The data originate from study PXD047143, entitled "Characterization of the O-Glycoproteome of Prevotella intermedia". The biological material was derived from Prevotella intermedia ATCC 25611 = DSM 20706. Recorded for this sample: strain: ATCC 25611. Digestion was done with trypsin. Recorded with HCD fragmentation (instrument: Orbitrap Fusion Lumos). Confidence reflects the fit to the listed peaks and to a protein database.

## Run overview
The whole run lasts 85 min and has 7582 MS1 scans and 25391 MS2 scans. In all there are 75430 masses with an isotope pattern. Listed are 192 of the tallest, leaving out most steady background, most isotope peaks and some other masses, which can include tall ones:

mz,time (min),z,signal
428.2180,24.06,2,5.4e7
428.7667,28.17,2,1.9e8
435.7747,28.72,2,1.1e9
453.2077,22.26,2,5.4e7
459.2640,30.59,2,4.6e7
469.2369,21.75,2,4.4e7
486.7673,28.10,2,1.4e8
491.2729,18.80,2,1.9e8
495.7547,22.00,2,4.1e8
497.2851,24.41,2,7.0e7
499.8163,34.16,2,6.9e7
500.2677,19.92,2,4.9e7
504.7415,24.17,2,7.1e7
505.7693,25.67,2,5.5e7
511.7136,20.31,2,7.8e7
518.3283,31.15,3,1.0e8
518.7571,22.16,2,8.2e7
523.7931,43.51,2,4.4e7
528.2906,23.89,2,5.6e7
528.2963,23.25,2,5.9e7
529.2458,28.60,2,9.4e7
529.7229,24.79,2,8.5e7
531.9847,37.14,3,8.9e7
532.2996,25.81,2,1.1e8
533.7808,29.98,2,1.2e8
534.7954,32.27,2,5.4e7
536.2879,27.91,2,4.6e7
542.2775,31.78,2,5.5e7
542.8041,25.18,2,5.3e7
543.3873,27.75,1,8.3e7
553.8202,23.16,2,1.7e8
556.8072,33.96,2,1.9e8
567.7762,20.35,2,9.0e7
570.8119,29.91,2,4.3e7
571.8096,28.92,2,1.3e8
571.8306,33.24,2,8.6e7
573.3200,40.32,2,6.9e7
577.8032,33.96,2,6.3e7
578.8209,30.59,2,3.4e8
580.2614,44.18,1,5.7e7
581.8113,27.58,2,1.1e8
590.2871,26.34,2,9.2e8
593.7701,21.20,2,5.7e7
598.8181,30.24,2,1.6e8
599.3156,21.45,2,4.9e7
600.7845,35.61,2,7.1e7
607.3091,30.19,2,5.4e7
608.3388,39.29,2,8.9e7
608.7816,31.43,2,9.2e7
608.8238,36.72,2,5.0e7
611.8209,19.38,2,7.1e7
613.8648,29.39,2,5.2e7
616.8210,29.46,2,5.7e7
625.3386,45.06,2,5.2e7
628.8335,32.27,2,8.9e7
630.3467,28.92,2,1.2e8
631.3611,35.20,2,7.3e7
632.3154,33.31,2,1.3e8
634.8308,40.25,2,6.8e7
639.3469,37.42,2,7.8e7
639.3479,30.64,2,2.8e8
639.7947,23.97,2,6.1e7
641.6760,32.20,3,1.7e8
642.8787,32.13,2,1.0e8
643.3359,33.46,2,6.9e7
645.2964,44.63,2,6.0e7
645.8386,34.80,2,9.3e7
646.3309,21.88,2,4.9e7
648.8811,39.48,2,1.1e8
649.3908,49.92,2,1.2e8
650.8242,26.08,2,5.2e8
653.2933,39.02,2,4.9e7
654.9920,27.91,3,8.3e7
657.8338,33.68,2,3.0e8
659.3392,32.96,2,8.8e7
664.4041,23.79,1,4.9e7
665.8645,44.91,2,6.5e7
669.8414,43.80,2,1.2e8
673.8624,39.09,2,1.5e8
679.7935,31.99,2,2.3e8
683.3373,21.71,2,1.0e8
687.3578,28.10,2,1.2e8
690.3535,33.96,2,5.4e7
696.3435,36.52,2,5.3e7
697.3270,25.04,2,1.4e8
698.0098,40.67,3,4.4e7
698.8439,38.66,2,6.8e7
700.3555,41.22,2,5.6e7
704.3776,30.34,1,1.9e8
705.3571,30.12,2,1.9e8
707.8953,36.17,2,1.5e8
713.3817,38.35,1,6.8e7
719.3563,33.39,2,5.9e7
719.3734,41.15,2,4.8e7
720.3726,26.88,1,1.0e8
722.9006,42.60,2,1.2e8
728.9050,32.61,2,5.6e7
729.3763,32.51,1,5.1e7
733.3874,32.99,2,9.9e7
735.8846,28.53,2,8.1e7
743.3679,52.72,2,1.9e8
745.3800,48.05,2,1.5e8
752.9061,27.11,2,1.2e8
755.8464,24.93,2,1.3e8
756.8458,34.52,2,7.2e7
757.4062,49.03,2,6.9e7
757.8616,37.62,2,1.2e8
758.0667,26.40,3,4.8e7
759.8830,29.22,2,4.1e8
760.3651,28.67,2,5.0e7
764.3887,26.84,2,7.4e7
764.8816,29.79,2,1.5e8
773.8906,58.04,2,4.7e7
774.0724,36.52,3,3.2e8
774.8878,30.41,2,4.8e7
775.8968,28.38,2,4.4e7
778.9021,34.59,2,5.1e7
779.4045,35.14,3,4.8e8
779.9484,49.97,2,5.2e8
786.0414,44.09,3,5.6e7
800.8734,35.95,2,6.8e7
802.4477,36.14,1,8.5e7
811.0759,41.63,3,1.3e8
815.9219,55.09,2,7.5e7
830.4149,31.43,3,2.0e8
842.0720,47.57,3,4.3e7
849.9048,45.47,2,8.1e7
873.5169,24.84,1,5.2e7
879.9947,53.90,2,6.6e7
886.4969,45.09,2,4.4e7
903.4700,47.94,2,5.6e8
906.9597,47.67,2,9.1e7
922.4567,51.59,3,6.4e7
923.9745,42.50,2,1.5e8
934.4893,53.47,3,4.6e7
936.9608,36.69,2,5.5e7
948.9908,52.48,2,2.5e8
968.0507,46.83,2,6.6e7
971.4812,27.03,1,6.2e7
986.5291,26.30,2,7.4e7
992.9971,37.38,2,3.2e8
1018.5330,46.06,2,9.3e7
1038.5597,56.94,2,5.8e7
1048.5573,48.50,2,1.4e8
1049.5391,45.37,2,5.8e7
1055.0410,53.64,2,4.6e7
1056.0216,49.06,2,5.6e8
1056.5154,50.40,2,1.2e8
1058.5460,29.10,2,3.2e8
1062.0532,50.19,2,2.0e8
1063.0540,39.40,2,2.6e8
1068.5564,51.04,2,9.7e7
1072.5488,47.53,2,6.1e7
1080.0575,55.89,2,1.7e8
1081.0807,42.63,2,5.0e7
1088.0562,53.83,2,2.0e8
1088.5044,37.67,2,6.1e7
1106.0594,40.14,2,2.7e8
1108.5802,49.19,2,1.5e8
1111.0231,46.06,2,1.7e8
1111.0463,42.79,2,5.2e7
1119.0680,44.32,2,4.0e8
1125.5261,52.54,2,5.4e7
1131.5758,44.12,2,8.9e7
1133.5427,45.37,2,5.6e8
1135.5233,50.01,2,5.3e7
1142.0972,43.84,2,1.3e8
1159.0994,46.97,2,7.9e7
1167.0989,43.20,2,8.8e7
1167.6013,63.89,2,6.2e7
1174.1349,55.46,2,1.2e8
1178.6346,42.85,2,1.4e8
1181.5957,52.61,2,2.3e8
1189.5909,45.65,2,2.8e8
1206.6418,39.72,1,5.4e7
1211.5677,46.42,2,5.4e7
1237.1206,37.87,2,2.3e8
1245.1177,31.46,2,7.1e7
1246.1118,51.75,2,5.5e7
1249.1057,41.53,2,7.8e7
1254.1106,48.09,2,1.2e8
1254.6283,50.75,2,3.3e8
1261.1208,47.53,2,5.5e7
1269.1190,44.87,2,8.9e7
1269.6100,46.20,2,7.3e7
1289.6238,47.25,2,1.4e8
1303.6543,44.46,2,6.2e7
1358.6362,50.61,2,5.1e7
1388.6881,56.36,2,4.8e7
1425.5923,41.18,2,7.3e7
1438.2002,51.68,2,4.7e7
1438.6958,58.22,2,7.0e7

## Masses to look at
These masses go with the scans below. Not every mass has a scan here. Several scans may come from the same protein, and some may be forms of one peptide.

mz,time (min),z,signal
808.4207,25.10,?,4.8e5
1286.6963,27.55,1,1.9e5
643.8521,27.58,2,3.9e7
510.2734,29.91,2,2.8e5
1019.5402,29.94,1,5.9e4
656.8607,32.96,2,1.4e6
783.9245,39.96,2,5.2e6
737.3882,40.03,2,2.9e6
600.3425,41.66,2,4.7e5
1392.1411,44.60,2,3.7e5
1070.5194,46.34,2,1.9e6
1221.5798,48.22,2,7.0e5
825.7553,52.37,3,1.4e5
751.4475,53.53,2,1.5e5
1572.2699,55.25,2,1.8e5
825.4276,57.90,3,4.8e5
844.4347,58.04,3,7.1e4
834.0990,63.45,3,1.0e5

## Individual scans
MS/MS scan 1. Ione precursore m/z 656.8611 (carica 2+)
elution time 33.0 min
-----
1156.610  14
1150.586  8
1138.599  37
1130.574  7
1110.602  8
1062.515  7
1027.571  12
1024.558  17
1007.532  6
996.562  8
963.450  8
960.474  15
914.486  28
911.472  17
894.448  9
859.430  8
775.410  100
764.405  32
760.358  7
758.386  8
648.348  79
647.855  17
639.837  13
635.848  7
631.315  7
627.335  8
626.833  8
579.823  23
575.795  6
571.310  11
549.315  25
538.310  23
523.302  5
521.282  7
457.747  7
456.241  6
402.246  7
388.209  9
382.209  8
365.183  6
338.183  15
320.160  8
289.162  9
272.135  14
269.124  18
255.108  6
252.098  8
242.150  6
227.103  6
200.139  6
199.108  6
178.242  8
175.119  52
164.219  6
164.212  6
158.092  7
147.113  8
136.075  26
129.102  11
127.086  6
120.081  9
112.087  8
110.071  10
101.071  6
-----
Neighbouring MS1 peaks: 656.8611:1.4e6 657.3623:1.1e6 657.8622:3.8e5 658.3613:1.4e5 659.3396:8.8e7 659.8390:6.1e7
Match: [+26.0157]-QNIRPEFLNR - 85%; or other - 15%
From: Chaperone protein ClpB (clpB, A0AAJ3VBV2)
Fragment annotation: 101.071 immonium Q, 112.087 immonium R-NH3, 120.081 immonium F, 127.086 a1, 158.092 y1-NH3, 175.119 y1, 199.108 int(PE-CO), 227.103 int(PE), 252.098 b2-NH3, 269.124 b2, 272.135 y2-NH3, 289.162 y2, 365.183 b3-NH3, 382.209 b3, 388.209 y6 2+, 402.246 y3, 456.241 b7 2+, 457.747 y7-NH3 2+, 521.282 b4-NH3, 538.310 b4, 549.315 y4, 571.310 y9-NH3 2+, 579.823 y9 2+, 647.855 p-H2O 2+, 648.348 p-NH3 2+, 758.386 y6-NH3, 764.405 b6, 775.410 y6, 894.448 b7-NH3, 911.472 b7, 914.486 y7-NH3, 996.562 a8, 1007.532 b8-NH3, 1024.558 b8, 1027.571 y8-NH3, 1110.602 a9, 1138.599 b9

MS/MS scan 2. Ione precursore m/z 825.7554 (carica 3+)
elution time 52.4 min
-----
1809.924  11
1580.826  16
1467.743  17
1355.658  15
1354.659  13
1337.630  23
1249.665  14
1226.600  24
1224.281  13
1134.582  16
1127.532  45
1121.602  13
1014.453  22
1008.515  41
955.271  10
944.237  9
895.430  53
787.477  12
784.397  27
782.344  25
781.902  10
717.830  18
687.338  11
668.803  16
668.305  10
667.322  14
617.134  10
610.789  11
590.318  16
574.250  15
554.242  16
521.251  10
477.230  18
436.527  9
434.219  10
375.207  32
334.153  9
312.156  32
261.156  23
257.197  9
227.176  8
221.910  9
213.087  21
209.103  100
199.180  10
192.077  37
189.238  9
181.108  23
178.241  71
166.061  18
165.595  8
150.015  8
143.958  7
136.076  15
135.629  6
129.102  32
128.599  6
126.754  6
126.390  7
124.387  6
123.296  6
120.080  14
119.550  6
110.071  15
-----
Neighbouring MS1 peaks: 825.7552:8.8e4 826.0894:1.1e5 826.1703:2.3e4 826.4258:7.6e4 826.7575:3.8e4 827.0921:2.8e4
Match: AHPDVFN[+0.9840]ILLQVLDDGHLTDNK - 85%; or other - 15%
From: Chaperone protein ClpB (clpB, A0AAJ3VBV2)
Fragment annotation: 110.071 immonium H, 120.080 immonium F, 129.102 y1-H2O, 181.108 a2, 199.180 int(IL-CO), 209.103 b2, 213.087 int(PD), 227.176 int(IL), 261.156 y2, 312.156 int(PDV), 477.230 y4, 574.250 int(PDVFN[+0.9840]), 590.318 y5, 667.322 b6, 687.338 int(PDVFN[+0.9840]I), 782.344 b7, 784.397 y7, 895.430 b8, 1008.515 b9, 1014.453 y9, 1121.602 b10, 1127.532 y10, 1226.600 y11, 1249.665 b11, 1337.630 y12-NH3, 1354.659 y12, 1355.658 y12 isotope, 1467.743 y13, 1580.826 y14

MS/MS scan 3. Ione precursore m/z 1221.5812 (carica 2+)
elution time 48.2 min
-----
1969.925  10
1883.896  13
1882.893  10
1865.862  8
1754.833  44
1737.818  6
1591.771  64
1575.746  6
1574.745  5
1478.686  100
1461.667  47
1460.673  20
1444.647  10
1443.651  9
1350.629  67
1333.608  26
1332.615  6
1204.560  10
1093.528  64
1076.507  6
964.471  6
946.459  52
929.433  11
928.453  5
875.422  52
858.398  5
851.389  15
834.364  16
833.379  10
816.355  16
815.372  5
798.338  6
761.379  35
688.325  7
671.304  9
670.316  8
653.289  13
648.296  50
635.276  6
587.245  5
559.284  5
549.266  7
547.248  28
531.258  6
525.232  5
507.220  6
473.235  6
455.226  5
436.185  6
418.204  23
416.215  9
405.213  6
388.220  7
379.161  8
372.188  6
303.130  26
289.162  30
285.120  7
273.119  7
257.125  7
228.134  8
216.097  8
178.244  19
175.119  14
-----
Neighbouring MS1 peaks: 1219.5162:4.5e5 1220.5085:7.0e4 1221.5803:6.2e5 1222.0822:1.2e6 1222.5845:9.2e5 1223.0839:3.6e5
Match: TSNLGSQYIQQEFANLTEENR - 99%
From: Chaperone protein ClpB (clpB, A0AAJ3VBV2)
Fragment annotation: 175.119 y1, 216.097 int(SQ), 228.134 int(NL), 257.125 int(QQ), 273.119 int(GSQ), 285.120 b3-H2O, 289.162 y2, 303.130 b3, 372.188 int(SNLG), 379.161 int(SQY), 388.220 a4, 405.213 int(QYI), 416.215 b4, 418.204 y3, 436.185 int(GSQY), 455.226 b5-H2O, 473.235 b5, 547.248 y4, 648.296 y5, 670.316 b7-H2O, 671.304 b7-NH3, 688.325 b7, 761.379 y6, 833.379 b8-H2O, 834.364 b8-NH3, 851.389 b8, 858.398 y7-NH3, 875.422 y7, 928.453 y8-H2O, 929.433 y8-NH3, 946.459 y8, 964.471 b9, 1076.507 y9-NH3, 1093.528 y9, 1204.560 y10-H2O, 1332.615 b12-NH3, 1333.608 y11-NH3, 1350.629 y11, 1460.673 y12-H2O, 1461.667 y12-NH3, 1478.686 y12, 1574.745 y13-NH3, 1575.746 y13-NH3 isotope, 1591.771 y13, 1737.818 y14-NH3, 1754.833 y14, 1865.862 y15-NH3, 1882.893 y15, 1883.896 y15 isotope, 1969.925 y16

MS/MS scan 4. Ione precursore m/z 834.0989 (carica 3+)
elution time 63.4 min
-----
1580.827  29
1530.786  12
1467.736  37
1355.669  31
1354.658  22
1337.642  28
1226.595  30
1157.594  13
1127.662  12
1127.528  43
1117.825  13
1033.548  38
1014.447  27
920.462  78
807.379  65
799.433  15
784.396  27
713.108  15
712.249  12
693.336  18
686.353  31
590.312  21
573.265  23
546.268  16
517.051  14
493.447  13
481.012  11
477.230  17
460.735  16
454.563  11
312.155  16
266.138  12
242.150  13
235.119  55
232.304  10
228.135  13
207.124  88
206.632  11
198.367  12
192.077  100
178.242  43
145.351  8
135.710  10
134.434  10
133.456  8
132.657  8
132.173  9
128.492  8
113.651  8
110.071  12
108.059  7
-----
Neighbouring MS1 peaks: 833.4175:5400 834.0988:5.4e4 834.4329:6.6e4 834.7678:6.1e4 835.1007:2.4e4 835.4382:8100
Against scan 2, this peptide measures about 25.03 Da heavier. The peaks in common include scan 2's y5, y7, y9, y10, y11, y12, y13 and y14. Shifted by that mass: that scan's b7 to 807.379, b8 to 920.462, b9 to 1033.548.
Match: [+26.0157]-AHPDVFNILLQVLDDGHLTDNK - 85%; or other - 15%
From: Chaperone protein ClpB (clpB, A0AAJ3VBV2)
Fragment annotation: 110.071 immonium H, 207.124 a2, 228.135 int(NI), 235.119 b2, 242.150 int(LQ), 312.155 int(PDV), 460.735 b8 2+, 477.230 y4, 546.268 b5, 573.265 int(PDVFN), 590.312 y5, 686.353 int(PDVFNI), 693.336 b6, 784.396 y7, 807.379 b7, 920.462 b8, 1014.447 y9, 1033.548 b9, 1127.528 y10, 1226.595 y11, 1337.642 y12-NH3, 1354.658 y12, 1355.669 y12 isotope, 1467.736 y13, 1580.827 y14

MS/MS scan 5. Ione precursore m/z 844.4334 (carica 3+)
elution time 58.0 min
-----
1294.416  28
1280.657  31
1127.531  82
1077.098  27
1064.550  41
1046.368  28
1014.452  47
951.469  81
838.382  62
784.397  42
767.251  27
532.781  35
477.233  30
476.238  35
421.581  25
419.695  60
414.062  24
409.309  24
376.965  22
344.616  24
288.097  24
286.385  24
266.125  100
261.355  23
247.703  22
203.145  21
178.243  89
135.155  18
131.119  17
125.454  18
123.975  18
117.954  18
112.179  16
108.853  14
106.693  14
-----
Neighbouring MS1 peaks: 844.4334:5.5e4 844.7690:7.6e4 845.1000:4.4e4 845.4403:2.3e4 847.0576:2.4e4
Match: AH[+57.0215]PDVFNILLQVLDDGHLTDNK - 35%; or other - 65%
From: Chaperone protein ClpB (clpB, A0AAJ3VBV2), if the peptide is right
Fragment annotation: 266.125 b2, 419.695 b7 2+, 476.238 b8 2+, 477.233 y4, 532.781 b9 2+, 784.397 y7, 838.382 b7, 951.469 b8, 1014.452 y9, 1064.550 b9, 1127.531 y10

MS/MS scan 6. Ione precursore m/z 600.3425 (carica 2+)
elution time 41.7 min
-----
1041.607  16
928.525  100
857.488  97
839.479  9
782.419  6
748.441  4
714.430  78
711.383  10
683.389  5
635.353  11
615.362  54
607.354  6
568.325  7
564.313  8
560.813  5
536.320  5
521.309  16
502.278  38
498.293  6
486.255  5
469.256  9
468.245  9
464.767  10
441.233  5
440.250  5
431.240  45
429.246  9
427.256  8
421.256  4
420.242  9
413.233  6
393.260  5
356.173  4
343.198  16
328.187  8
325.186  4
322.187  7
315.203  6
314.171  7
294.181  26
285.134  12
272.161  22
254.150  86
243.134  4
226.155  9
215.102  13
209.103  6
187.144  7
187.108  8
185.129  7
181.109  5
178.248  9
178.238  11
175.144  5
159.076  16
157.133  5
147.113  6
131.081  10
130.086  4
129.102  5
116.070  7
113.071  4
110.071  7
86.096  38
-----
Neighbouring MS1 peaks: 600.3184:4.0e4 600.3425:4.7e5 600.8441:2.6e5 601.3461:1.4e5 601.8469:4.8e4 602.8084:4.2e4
Match: unassigned

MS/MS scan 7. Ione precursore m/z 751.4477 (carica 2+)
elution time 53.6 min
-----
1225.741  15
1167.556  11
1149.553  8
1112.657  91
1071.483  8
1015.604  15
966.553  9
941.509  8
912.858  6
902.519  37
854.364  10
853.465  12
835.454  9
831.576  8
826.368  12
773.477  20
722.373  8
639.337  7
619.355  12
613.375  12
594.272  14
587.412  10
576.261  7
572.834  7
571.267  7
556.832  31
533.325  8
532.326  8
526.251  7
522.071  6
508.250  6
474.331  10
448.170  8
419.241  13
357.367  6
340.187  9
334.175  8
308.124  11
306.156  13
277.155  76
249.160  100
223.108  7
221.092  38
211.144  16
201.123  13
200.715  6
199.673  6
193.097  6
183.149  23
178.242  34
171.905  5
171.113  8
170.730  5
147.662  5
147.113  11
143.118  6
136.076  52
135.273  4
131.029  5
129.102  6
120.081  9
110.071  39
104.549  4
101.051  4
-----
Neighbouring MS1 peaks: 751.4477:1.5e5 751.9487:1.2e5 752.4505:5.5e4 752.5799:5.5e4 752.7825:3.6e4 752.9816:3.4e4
Match: YILPLEGEITLLK - 99%
From: HutD family protein (PI172_2221, A0AAD1F860)
Fragment annotation: 129.102 y1-H2O, 136.076 immonium Y, 147.113 y1, 183.149 int(LP-CO), 211.144 int(LP), 249.160 a2, 277.155 b2, 340.187 int(PLE), 474.331 y4, 526.251 int(PLEGE), 556.832 y10 2+, 587.412 y5, 613.375 y11 2+, 639.337 int(PLEGEI), 773.477 y7, 902.519 y8, 1015.604 y9, 1112.657 y10, 1225.741 y11

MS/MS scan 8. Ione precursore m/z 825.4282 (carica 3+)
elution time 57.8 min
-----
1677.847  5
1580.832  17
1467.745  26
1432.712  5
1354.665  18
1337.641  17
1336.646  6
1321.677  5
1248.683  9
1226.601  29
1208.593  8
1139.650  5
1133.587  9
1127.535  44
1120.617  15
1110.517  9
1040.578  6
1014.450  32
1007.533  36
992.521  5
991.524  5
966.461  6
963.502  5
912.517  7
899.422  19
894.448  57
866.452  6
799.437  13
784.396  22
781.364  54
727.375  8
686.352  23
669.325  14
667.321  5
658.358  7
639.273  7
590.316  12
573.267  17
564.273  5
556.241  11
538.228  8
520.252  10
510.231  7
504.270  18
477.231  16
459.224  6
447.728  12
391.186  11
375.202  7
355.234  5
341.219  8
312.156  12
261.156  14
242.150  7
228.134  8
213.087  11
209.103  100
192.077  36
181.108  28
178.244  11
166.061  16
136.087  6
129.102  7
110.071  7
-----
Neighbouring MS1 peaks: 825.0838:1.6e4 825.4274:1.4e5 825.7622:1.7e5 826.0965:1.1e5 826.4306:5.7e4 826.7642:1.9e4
Against scan 2, this peptide measures about 0.98 Da lighter. Shared peaks include that scan's y5, y7, y9, y10, y11, y12, y13 and y14. Moved by the same mass: scan 2's b7 to 781.364, b8 to 894.448, b9 to 1007.533, b10 to 1120.617, b11 to 1248.683.
Match: AHPDVFNILLQVLDDGHLTDNK - 99%
From: Chaperone protein ClpB (clpB, A0AAJ3VBV2)
Fragment annotation: 110.071 immonium H, 129.102 y1-H2O, 181.108 a2, 209.103 b2, 213.087 int(PD), 228.134 int(NI), 242.150 int(LQ), 261.156 y2, 312.156 int(PDV), 341.219 int(NIL), 355.234 int(LLQ), 375.202 int(FNI), 391.186 b7 2+, 447.728 b8 2+, 459.224 y4-H2O, 477.231 y4, 504.270 b9 2+, 520.252 b5, 564.273 y10 2+, 573.267 int(PDVFN), 590.316 y5, 667.321 b6, 669.325 y12-NH3 2+, 686.352 int(PDVFNI), 727.375 y6, 781.364 b7, 784.396 y7, 866.452 a8, 894.448 b8, 899.422 y8, 1007.533 b9, 1014.450 y9, 1110.517 y10-NH3, 1120.617 b10, 1127.535 y10, 1133.587 y20 2+, 1208.593 y11-H2O, 1226.601 y11, 1248.683 b11, 1336.646 y12-H2O, 1337.641 y12-NH3, 1354.665 y12, 1467.745 y13, 1580.832 y14

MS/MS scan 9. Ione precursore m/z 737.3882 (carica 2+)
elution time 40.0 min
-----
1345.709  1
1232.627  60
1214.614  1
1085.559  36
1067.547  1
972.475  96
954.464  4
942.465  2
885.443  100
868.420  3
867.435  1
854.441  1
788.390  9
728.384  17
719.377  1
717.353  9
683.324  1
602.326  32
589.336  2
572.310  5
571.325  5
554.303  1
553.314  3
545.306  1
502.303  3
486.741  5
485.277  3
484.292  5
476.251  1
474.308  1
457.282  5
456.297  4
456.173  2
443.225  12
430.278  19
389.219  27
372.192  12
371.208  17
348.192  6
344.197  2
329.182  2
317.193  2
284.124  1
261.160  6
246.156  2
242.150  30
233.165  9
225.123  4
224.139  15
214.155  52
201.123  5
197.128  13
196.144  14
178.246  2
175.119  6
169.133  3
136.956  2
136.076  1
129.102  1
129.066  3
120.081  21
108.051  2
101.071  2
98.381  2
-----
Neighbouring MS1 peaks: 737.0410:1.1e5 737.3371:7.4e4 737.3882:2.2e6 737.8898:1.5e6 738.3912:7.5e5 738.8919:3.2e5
Match: QIFISPADGDLAAR - 99%
From: HutD family protein (PI172_2221, A0AAD1F860)
Fragment annotation: 101.071 a1, 120.081 immonium F, 175.119 y1, 201.123 int(IS), 214.155 a2, 224.139 b2-H2O, 225.123 b2-NH3, 233.165 int(IF-CO), 242.150 b2, 246.156 y2, 261.160 int(IF), 284.124 int(PAD), 317.193 y3, 348.192 int(FIS), 371.208 b3-H2O, 372.192 b3-NH3, 389.219 b3, 430.278 y4, 443.225 y9 2+, 456.173 int(PADGD), 474.308 a4, 484.292 b4-H2O, 485.277 b4-NH3, 486.741 y10 2+, 502.303 b4, 545.306 y5, 571.325 b5-H2O, 572.310 b5-NH3, 589.336 b5, 602.326 y6, 717.353 y7, 728.384 p-H2O 2+, 788.390 y8, 854.441 b8-H2O, 867.435 y9-H2O, 868.420 y9-NH3, 885.443 y9, 954.464 y10-H2O, 972.475 y10, 1067.547 y11-H2O, 1085.559 y11, 1214.614 y12-H2O, 1232.627 y12, 1345.709 y13

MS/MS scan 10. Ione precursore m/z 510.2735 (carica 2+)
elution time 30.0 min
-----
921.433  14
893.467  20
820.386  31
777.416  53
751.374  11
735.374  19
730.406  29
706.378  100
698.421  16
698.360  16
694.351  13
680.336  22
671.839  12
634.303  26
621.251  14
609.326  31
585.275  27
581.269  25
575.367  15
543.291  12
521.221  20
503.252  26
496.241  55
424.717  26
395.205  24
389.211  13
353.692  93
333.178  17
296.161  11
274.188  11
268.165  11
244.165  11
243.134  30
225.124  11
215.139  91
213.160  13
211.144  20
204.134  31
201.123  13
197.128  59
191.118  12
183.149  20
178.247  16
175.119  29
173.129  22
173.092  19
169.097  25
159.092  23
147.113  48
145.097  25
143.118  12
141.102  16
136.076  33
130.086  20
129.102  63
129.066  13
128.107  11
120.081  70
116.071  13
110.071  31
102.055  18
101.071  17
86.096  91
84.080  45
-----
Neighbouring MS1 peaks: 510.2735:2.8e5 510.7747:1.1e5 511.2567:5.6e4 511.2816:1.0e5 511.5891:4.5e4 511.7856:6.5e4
Match: EIAPLYEGK - 99%
From: methylaspartate ammonia-lyase (CTI18_09530, A0A246ETP3)
Fragment annotation: 84.080 immonium K-NH3, 86.096 immonium L/I, 102.055 a1, 129.102 y1-H2O, 130.086 y1-NH3, 136.076 immonium Y, 141.102 int(AP-CO), 147.113 y1, 169.097 int(AP), 183.149 int(PL-CO), 204.134 y2, 211.144 int(PL), 215.139 a2, 225.124 b2-H2O, 243.134 b2, 296.161 b3-H2O, 333.178 y3, 353.692 y6 2+, 389.211 y7 2+, 496.241 y4, 503.252 int(PLYE), 609.326 y5, 706.378 y6, 777.416 y7
Probably mixed in: VTWIDDSGK (2+, m/z 510.75): 201.123 b2, 521.221 y5, 634.303 y6, 820.386 y7, 921.433 y8

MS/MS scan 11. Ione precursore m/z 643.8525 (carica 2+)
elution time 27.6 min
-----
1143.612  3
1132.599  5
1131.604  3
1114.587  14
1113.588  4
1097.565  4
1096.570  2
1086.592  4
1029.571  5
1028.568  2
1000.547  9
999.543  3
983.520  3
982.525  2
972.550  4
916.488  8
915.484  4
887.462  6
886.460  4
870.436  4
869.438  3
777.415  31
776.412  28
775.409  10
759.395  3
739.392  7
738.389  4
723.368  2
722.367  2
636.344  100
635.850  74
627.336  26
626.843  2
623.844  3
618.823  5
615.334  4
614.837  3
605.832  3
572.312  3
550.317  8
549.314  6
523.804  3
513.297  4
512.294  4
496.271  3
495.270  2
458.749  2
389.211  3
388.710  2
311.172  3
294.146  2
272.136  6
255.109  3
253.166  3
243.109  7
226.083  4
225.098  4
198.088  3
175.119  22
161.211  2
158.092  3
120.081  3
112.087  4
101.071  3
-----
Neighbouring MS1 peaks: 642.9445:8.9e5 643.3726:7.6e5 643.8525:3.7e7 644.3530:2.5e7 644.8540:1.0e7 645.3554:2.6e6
Compared with scan 1, the neutral mass is about 26.02 Da lighter. Recurring here: scan 1's y1, y4 and y6. Moved by the same mass: scan 1's b2 to 243.109, b4 to 512.294, b6 to 738.389.
Match: QNIRPEFLNR - 90%
From: Chaperone protein ClpB (clpB, A0AAJ3VBV2)
Fragment annotation: 101.071 a1, 112.087 immonium R-NH3, 120.081 immonium F, 158.092 y1-NH3, 175.119 y1, 225.098 b2-H2O, 226.083 b2-NH3, 243.109 b2, 272.136 y2-NH3, 495.270 b4-NH3, 512.294 b4, 549.314 y4, 738.389 b6, 775.409 y6

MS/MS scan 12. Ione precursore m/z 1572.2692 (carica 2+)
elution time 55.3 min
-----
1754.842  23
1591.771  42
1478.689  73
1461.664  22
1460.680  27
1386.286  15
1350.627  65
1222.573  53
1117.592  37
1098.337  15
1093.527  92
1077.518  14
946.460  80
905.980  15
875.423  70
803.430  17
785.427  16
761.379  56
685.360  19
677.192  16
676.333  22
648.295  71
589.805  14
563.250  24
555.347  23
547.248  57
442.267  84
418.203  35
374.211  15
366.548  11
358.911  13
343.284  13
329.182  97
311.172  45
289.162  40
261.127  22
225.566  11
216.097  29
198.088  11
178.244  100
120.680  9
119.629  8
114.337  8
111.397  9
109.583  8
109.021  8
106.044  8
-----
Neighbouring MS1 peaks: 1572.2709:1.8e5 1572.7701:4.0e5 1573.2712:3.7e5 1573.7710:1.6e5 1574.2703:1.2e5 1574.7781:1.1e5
Relative to scan 3, the neutral mass is about 701.38 Da heavier. Recurring here: that scan's y6, y7, y8, y9, y11, y12, y13 and y14. Shifted by that mass: scan 3's b4 to 1117.592 (b10 here).
Match: NTIIIM[+15.9949]TSNLGSQYIQQEFANLTEENR - 99%
From: Chaperone protein ClpB (clpB, A0AAJ3VBV2)
Fragment annotation: 198.088 b2-H2O, 216.097 b2, 261.127 int(IM[+15.9949]), 289.162 y2, 311.172 b3-H2O, 329.182 b3, 374.211 int(IIM[+15.9949]), 418.203 y3, 442.267 b4, 547.248 y4, 555.347 b5, 648.295 y5, 685.360 b6-NH3, 761.379 y6, 785.427 b7-H2O, 803.430 b7, 875.423 y7, 946.460 y8, 1093.527 y9, 1117.592 b10, 1222.573 y10, 1350.627 y11, 1460.680 y12-H2O, 1461.664 y12-NH3, 1478.689 y12, 1591.771 y13, 1754.842 y14

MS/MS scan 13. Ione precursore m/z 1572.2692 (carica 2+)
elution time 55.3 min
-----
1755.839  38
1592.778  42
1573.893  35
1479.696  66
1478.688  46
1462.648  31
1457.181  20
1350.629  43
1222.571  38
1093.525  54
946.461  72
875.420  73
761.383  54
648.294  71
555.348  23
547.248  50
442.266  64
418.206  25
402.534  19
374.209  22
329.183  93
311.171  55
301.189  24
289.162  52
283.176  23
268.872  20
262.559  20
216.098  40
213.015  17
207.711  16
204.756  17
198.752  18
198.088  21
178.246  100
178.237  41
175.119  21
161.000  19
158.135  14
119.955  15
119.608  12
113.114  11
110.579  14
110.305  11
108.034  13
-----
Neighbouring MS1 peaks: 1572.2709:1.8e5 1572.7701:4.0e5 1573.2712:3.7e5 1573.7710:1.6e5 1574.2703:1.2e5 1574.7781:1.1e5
The same precursor as scan 12 and at about the same time. Shared peaks include scan 12's y5, y6, y7, y8, y9, y10, y11 and y12.
Match: NTIIIM[+15.9949]TSNLGSQYIQQEFANLTEENR - 99%
From: Chaperone protein ClpB (clpB, A0AAJ3VBV2)
Fragment annotation: 175.119 y1, 198.088 b2-H2O, 216.098 b2, 289.162 y2, 301.189 a3, 311.171 b3-H2O, 329.183 b3, 374.209 int(IIM[+15.9949]), 418.206 y3, 442.266 b4, 547.248 y4, 555.348 b5, 648.294 y5, 761.383 y6, 875.420 y7, 946.461 y8, 1093.525 y9, 1222.571 y10, 1350.629 y11, 1478.688 y12, 1479.696 y12 isotope

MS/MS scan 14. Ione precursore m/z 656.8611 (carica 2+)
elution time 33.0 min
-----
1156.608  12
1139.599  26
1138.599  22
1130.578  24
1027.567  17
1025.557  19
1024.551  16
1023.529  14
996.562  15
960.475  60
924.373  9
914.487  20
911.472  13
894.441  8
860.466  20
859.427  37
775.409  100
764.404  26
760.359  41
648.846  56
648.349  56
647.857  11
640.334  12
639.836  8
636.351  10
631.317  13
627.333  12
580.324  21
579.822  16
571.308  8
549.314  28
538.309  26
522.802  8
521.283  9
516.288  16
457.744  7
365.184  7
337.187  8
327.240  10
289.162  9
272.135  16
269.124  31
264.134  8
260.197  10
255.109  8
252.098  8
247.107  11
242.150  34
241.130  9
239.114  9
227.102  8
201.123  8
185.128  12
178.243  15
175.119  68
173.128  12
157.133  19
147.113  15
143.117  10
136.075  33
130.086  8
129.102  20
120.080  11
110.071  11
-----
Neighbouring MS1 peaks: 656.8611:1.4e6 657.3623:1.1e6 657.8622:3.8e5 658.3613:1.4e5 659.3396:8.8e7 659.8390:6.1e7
The same precursor as scan 1 and at about the same time. Recurring here: that scan's b7, b8, b9, y1, y2, y4, y6 and y9 2+.
Match: [+26.0157]-QNIRPEFLNR - 85%; or other - 15%
From: Chaperone protein ClpB (clpB, A0AAJ3VBV2)
Fragment annotation: 120.080 immonium F, 175.119 y1, 227.102 int(PE), 241.130 a2, 252.098 b2-NH3, 269.124 b2, 272.135 y2-NH3, 289.162 y2, 365.184 b3-NH3, 457.744 y7-NH3 2+, 521.283 b4-NH3, 522.802 y8 2+, 538.309 b4, 549.314 y4, 571.308 y9-NH3 2+, 579.822 y9 2+, 580.324 y9 2+ isotope, 647.857 p-H2O 2+, 648.349 p-NH3 2+, 648.846 p-NH3 2+ isotope, 764.404 b6, 775.409 y6, 894.441 b7-NH3, 911.472 b7, 914.487 y7-NH3, 996.562 a8, 1024.551 b8, 1025.557 b8 isotope, 1027.567 y8-NH3, 1138.599 b9, 1139.599 b9 isotope

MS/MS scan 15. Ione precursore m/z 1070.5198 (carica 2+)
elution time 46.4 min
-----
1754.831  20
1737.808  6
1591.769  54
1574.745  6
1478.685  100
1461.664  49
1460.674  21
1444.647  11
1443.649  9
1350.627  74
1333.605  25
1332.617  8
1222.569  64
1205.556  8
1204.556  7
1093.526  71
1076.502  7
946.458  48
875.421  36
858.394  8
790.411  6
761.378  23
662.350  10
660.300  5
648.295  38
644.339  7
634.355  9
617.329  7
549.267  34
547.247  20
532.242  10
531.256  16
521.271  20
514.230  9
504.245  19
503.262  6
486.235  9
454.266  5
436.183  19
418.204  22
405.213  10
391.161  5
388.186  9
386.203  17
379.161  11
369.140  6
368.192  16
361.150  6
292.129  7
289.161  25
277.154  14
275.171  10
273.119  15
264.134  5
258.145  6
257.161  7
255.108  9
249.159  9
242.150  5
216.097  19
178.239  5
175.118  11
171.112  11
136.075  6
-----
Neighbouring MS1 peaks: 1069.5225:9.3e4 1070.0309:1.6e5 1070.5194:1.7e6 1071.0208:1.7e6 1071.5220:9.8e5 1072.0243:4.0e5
Compared with scan 3, the neutral mass is about 302.12 Da lighter. Shared peaks include scan 3's y6, y7, y8, y9, y11, y12, y13 and y14. Shifted by that mass: that scan's b5 to 171.112 (b2 here), b7 to 386.203 (b4 here), b8 to 549.267 (b5 here), b9 to 662.350 (b6 here).
Match: LGSQYIQQEFANLTEENR - 99%
From: Chaperone protein ClpB (clpB, A0AAJ3VBV2)
Fragment annotation: 136.075 immonium Y, 171.112 b2, 175.118 y1, 216.097 int(SQ), 242.150 int(IQ), 249.159 int(YI-CO), 255.108 int(GSQ-H2O), 258.145 b3, 264.134 int(QY-CO), 273.119 int(GSQ), 277.154 int(YI), 289.161 y2, 292.129 int(QY), 361.150 int(SQY-H2O), 368.192 b4-H2O, 379.161 int(SQY), 386.203 b4, 405.213 int(QYI), 418.204 y3, 436.183 int(GSQY), 521.271 a5, 531.256 b5-H2O, 532.242 b5-NH3, 547.247 y4, 549.267 b5, 634.355 a6, 644.339 b6-H2O, 648.295 y5, 662.350 b6, 761.378 y6, 790.411 b7, 858.394 y7-NH3, 875.421 y7, 946.458 y8, 1076.502 y9-NH3, 1093.526 y9, 1204.556 y10-H2O, 1205.556 y10-H2O isotope, 1222.569 y10, 1332.617 y11-H2O, 1333.605 y11-NH3, 1350.627 y11, 1460.674 y12-H2O, 1461.664 y12-NH3, 1478.685 y12, 1574.745 y13-NH3, 1591.769 y13, 1737.808 y14-NH3, 1754.831 y14

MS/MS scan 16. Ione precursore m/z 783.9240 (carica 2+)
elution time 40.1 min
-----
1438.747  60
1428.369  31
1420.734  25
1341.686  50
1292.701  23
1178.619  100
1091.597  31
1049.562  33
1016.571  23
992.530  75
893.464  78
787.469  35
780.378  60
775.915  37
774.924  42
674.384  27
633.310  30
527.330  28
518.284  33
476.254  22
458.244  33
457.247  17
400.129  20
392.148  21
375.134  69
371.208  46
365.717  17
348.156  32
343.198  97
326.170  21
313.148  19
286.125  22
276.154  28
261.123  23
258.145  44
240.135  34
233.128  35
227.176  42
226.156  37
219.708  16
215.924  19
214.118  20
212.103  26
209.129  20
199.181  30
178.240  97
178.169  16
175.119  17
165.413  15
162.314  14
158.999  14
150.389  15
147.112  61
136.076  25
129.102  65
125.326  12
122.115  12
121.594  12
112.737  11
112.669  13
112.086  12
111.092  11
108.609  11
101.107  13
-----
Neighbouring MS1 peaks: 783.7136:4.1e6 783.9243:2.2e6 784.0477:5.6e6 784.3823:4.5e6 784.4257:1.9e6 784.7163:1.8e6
Match: KPYSVVLFDEIEK - 99%
From: Chaperone protein ClpB (clpB, A0AAJ3VBV2)
Fragment annotation: 101.107 a1, 129.102 y1-H2O, 136.076 immonium Y, 147.112 y1, 209.129 b2-NH3, 226.156 b2, 233.128 int(PY-CO), 258.145 y2-H2O, 261.123 int(PY), 276.154 y2, 348.156 int(PYS), 371.208 b3-H2O, 392.148 int(FDE), 458.244 b4-H2O, 476.254 b4, 518.284 y4, 633.310 y5, 674.384 b6, 774.924 p-H2O 2+, 780.378 y6, 787.469 b7, 893.464 y7, 992.530 y8, 1049.562 b9, 1091.597 y9, 1178.619 b10, 1341.686 y11, 1420.734 b12, 1438.747 y12

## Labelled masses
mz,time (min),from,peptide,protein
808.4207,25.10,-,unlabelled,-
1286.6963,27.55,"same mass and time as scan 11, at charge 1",QNIRPEFLNR,clpB
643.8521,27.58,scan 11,QNIRPEFLNR,clpB
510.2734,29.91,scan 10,EIAPLYEGK,methylaspartate ammonia-lyase (A0A246ETP3)
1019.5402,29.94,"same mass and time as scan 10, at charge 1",EIAPLYEGK,methylaspartate ammonia-lyase (A0A246ETP3)
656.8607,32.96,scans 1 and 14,[+26.0157]-QNIRPEFLNR,clpB
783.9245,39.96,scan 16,KPYSVVLFDEIEK,clpB
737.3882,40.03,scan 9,QIFISPADGDLAAR,HutD family protein (A0AAD1F860)
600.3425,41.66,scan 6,unlabelled,-
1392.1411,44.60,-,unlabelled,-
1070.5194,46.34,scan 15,LGSQYIQQEFANLTEENR,clpB
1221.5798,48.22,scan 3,TSNLGSQYIQQEFANLTEENR,clpB
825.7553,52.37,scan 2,AHPDVFN[+0.9840]ILLQVLDDGHLTDNK,clpB
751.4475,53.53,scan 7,YILPLEGEITLLK,HutD family protein (A0AAD1F860)
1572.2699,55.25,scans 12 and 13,NTIIIM[+15.9949]TSNLGSQYIQQEFANLTEENR,clpB
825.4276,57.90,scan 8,AHPDVFNILLQVLDDGHLTDNK,clpB
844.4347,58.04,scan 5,AH[+57.0215]PDVFNILLQVLDDGHLTDNK (only a guess),"clpB, if the peptide is right"
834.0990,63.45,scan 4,[+26.0157]-AHPDVFNILLQVLDDGHLTDNK,clpB

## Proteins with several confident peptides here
- Scans 1, 2, 3, 4, 8, 11, 12, 13, 14, 15 and 16: 6 peptides of Chaperone protein ClpB (clpB, A0AAJ3VBV2). These scans cover residues 667-701, 709-735 and 752-761 of its 862 residues. Scan 5 may belong here too.
- Scans 7 and 9: 2 peptides of HutD family protein (PI172_2221, A0AAD1F860). These scans cover residues 9-22 and 49-61 of its 159 residues.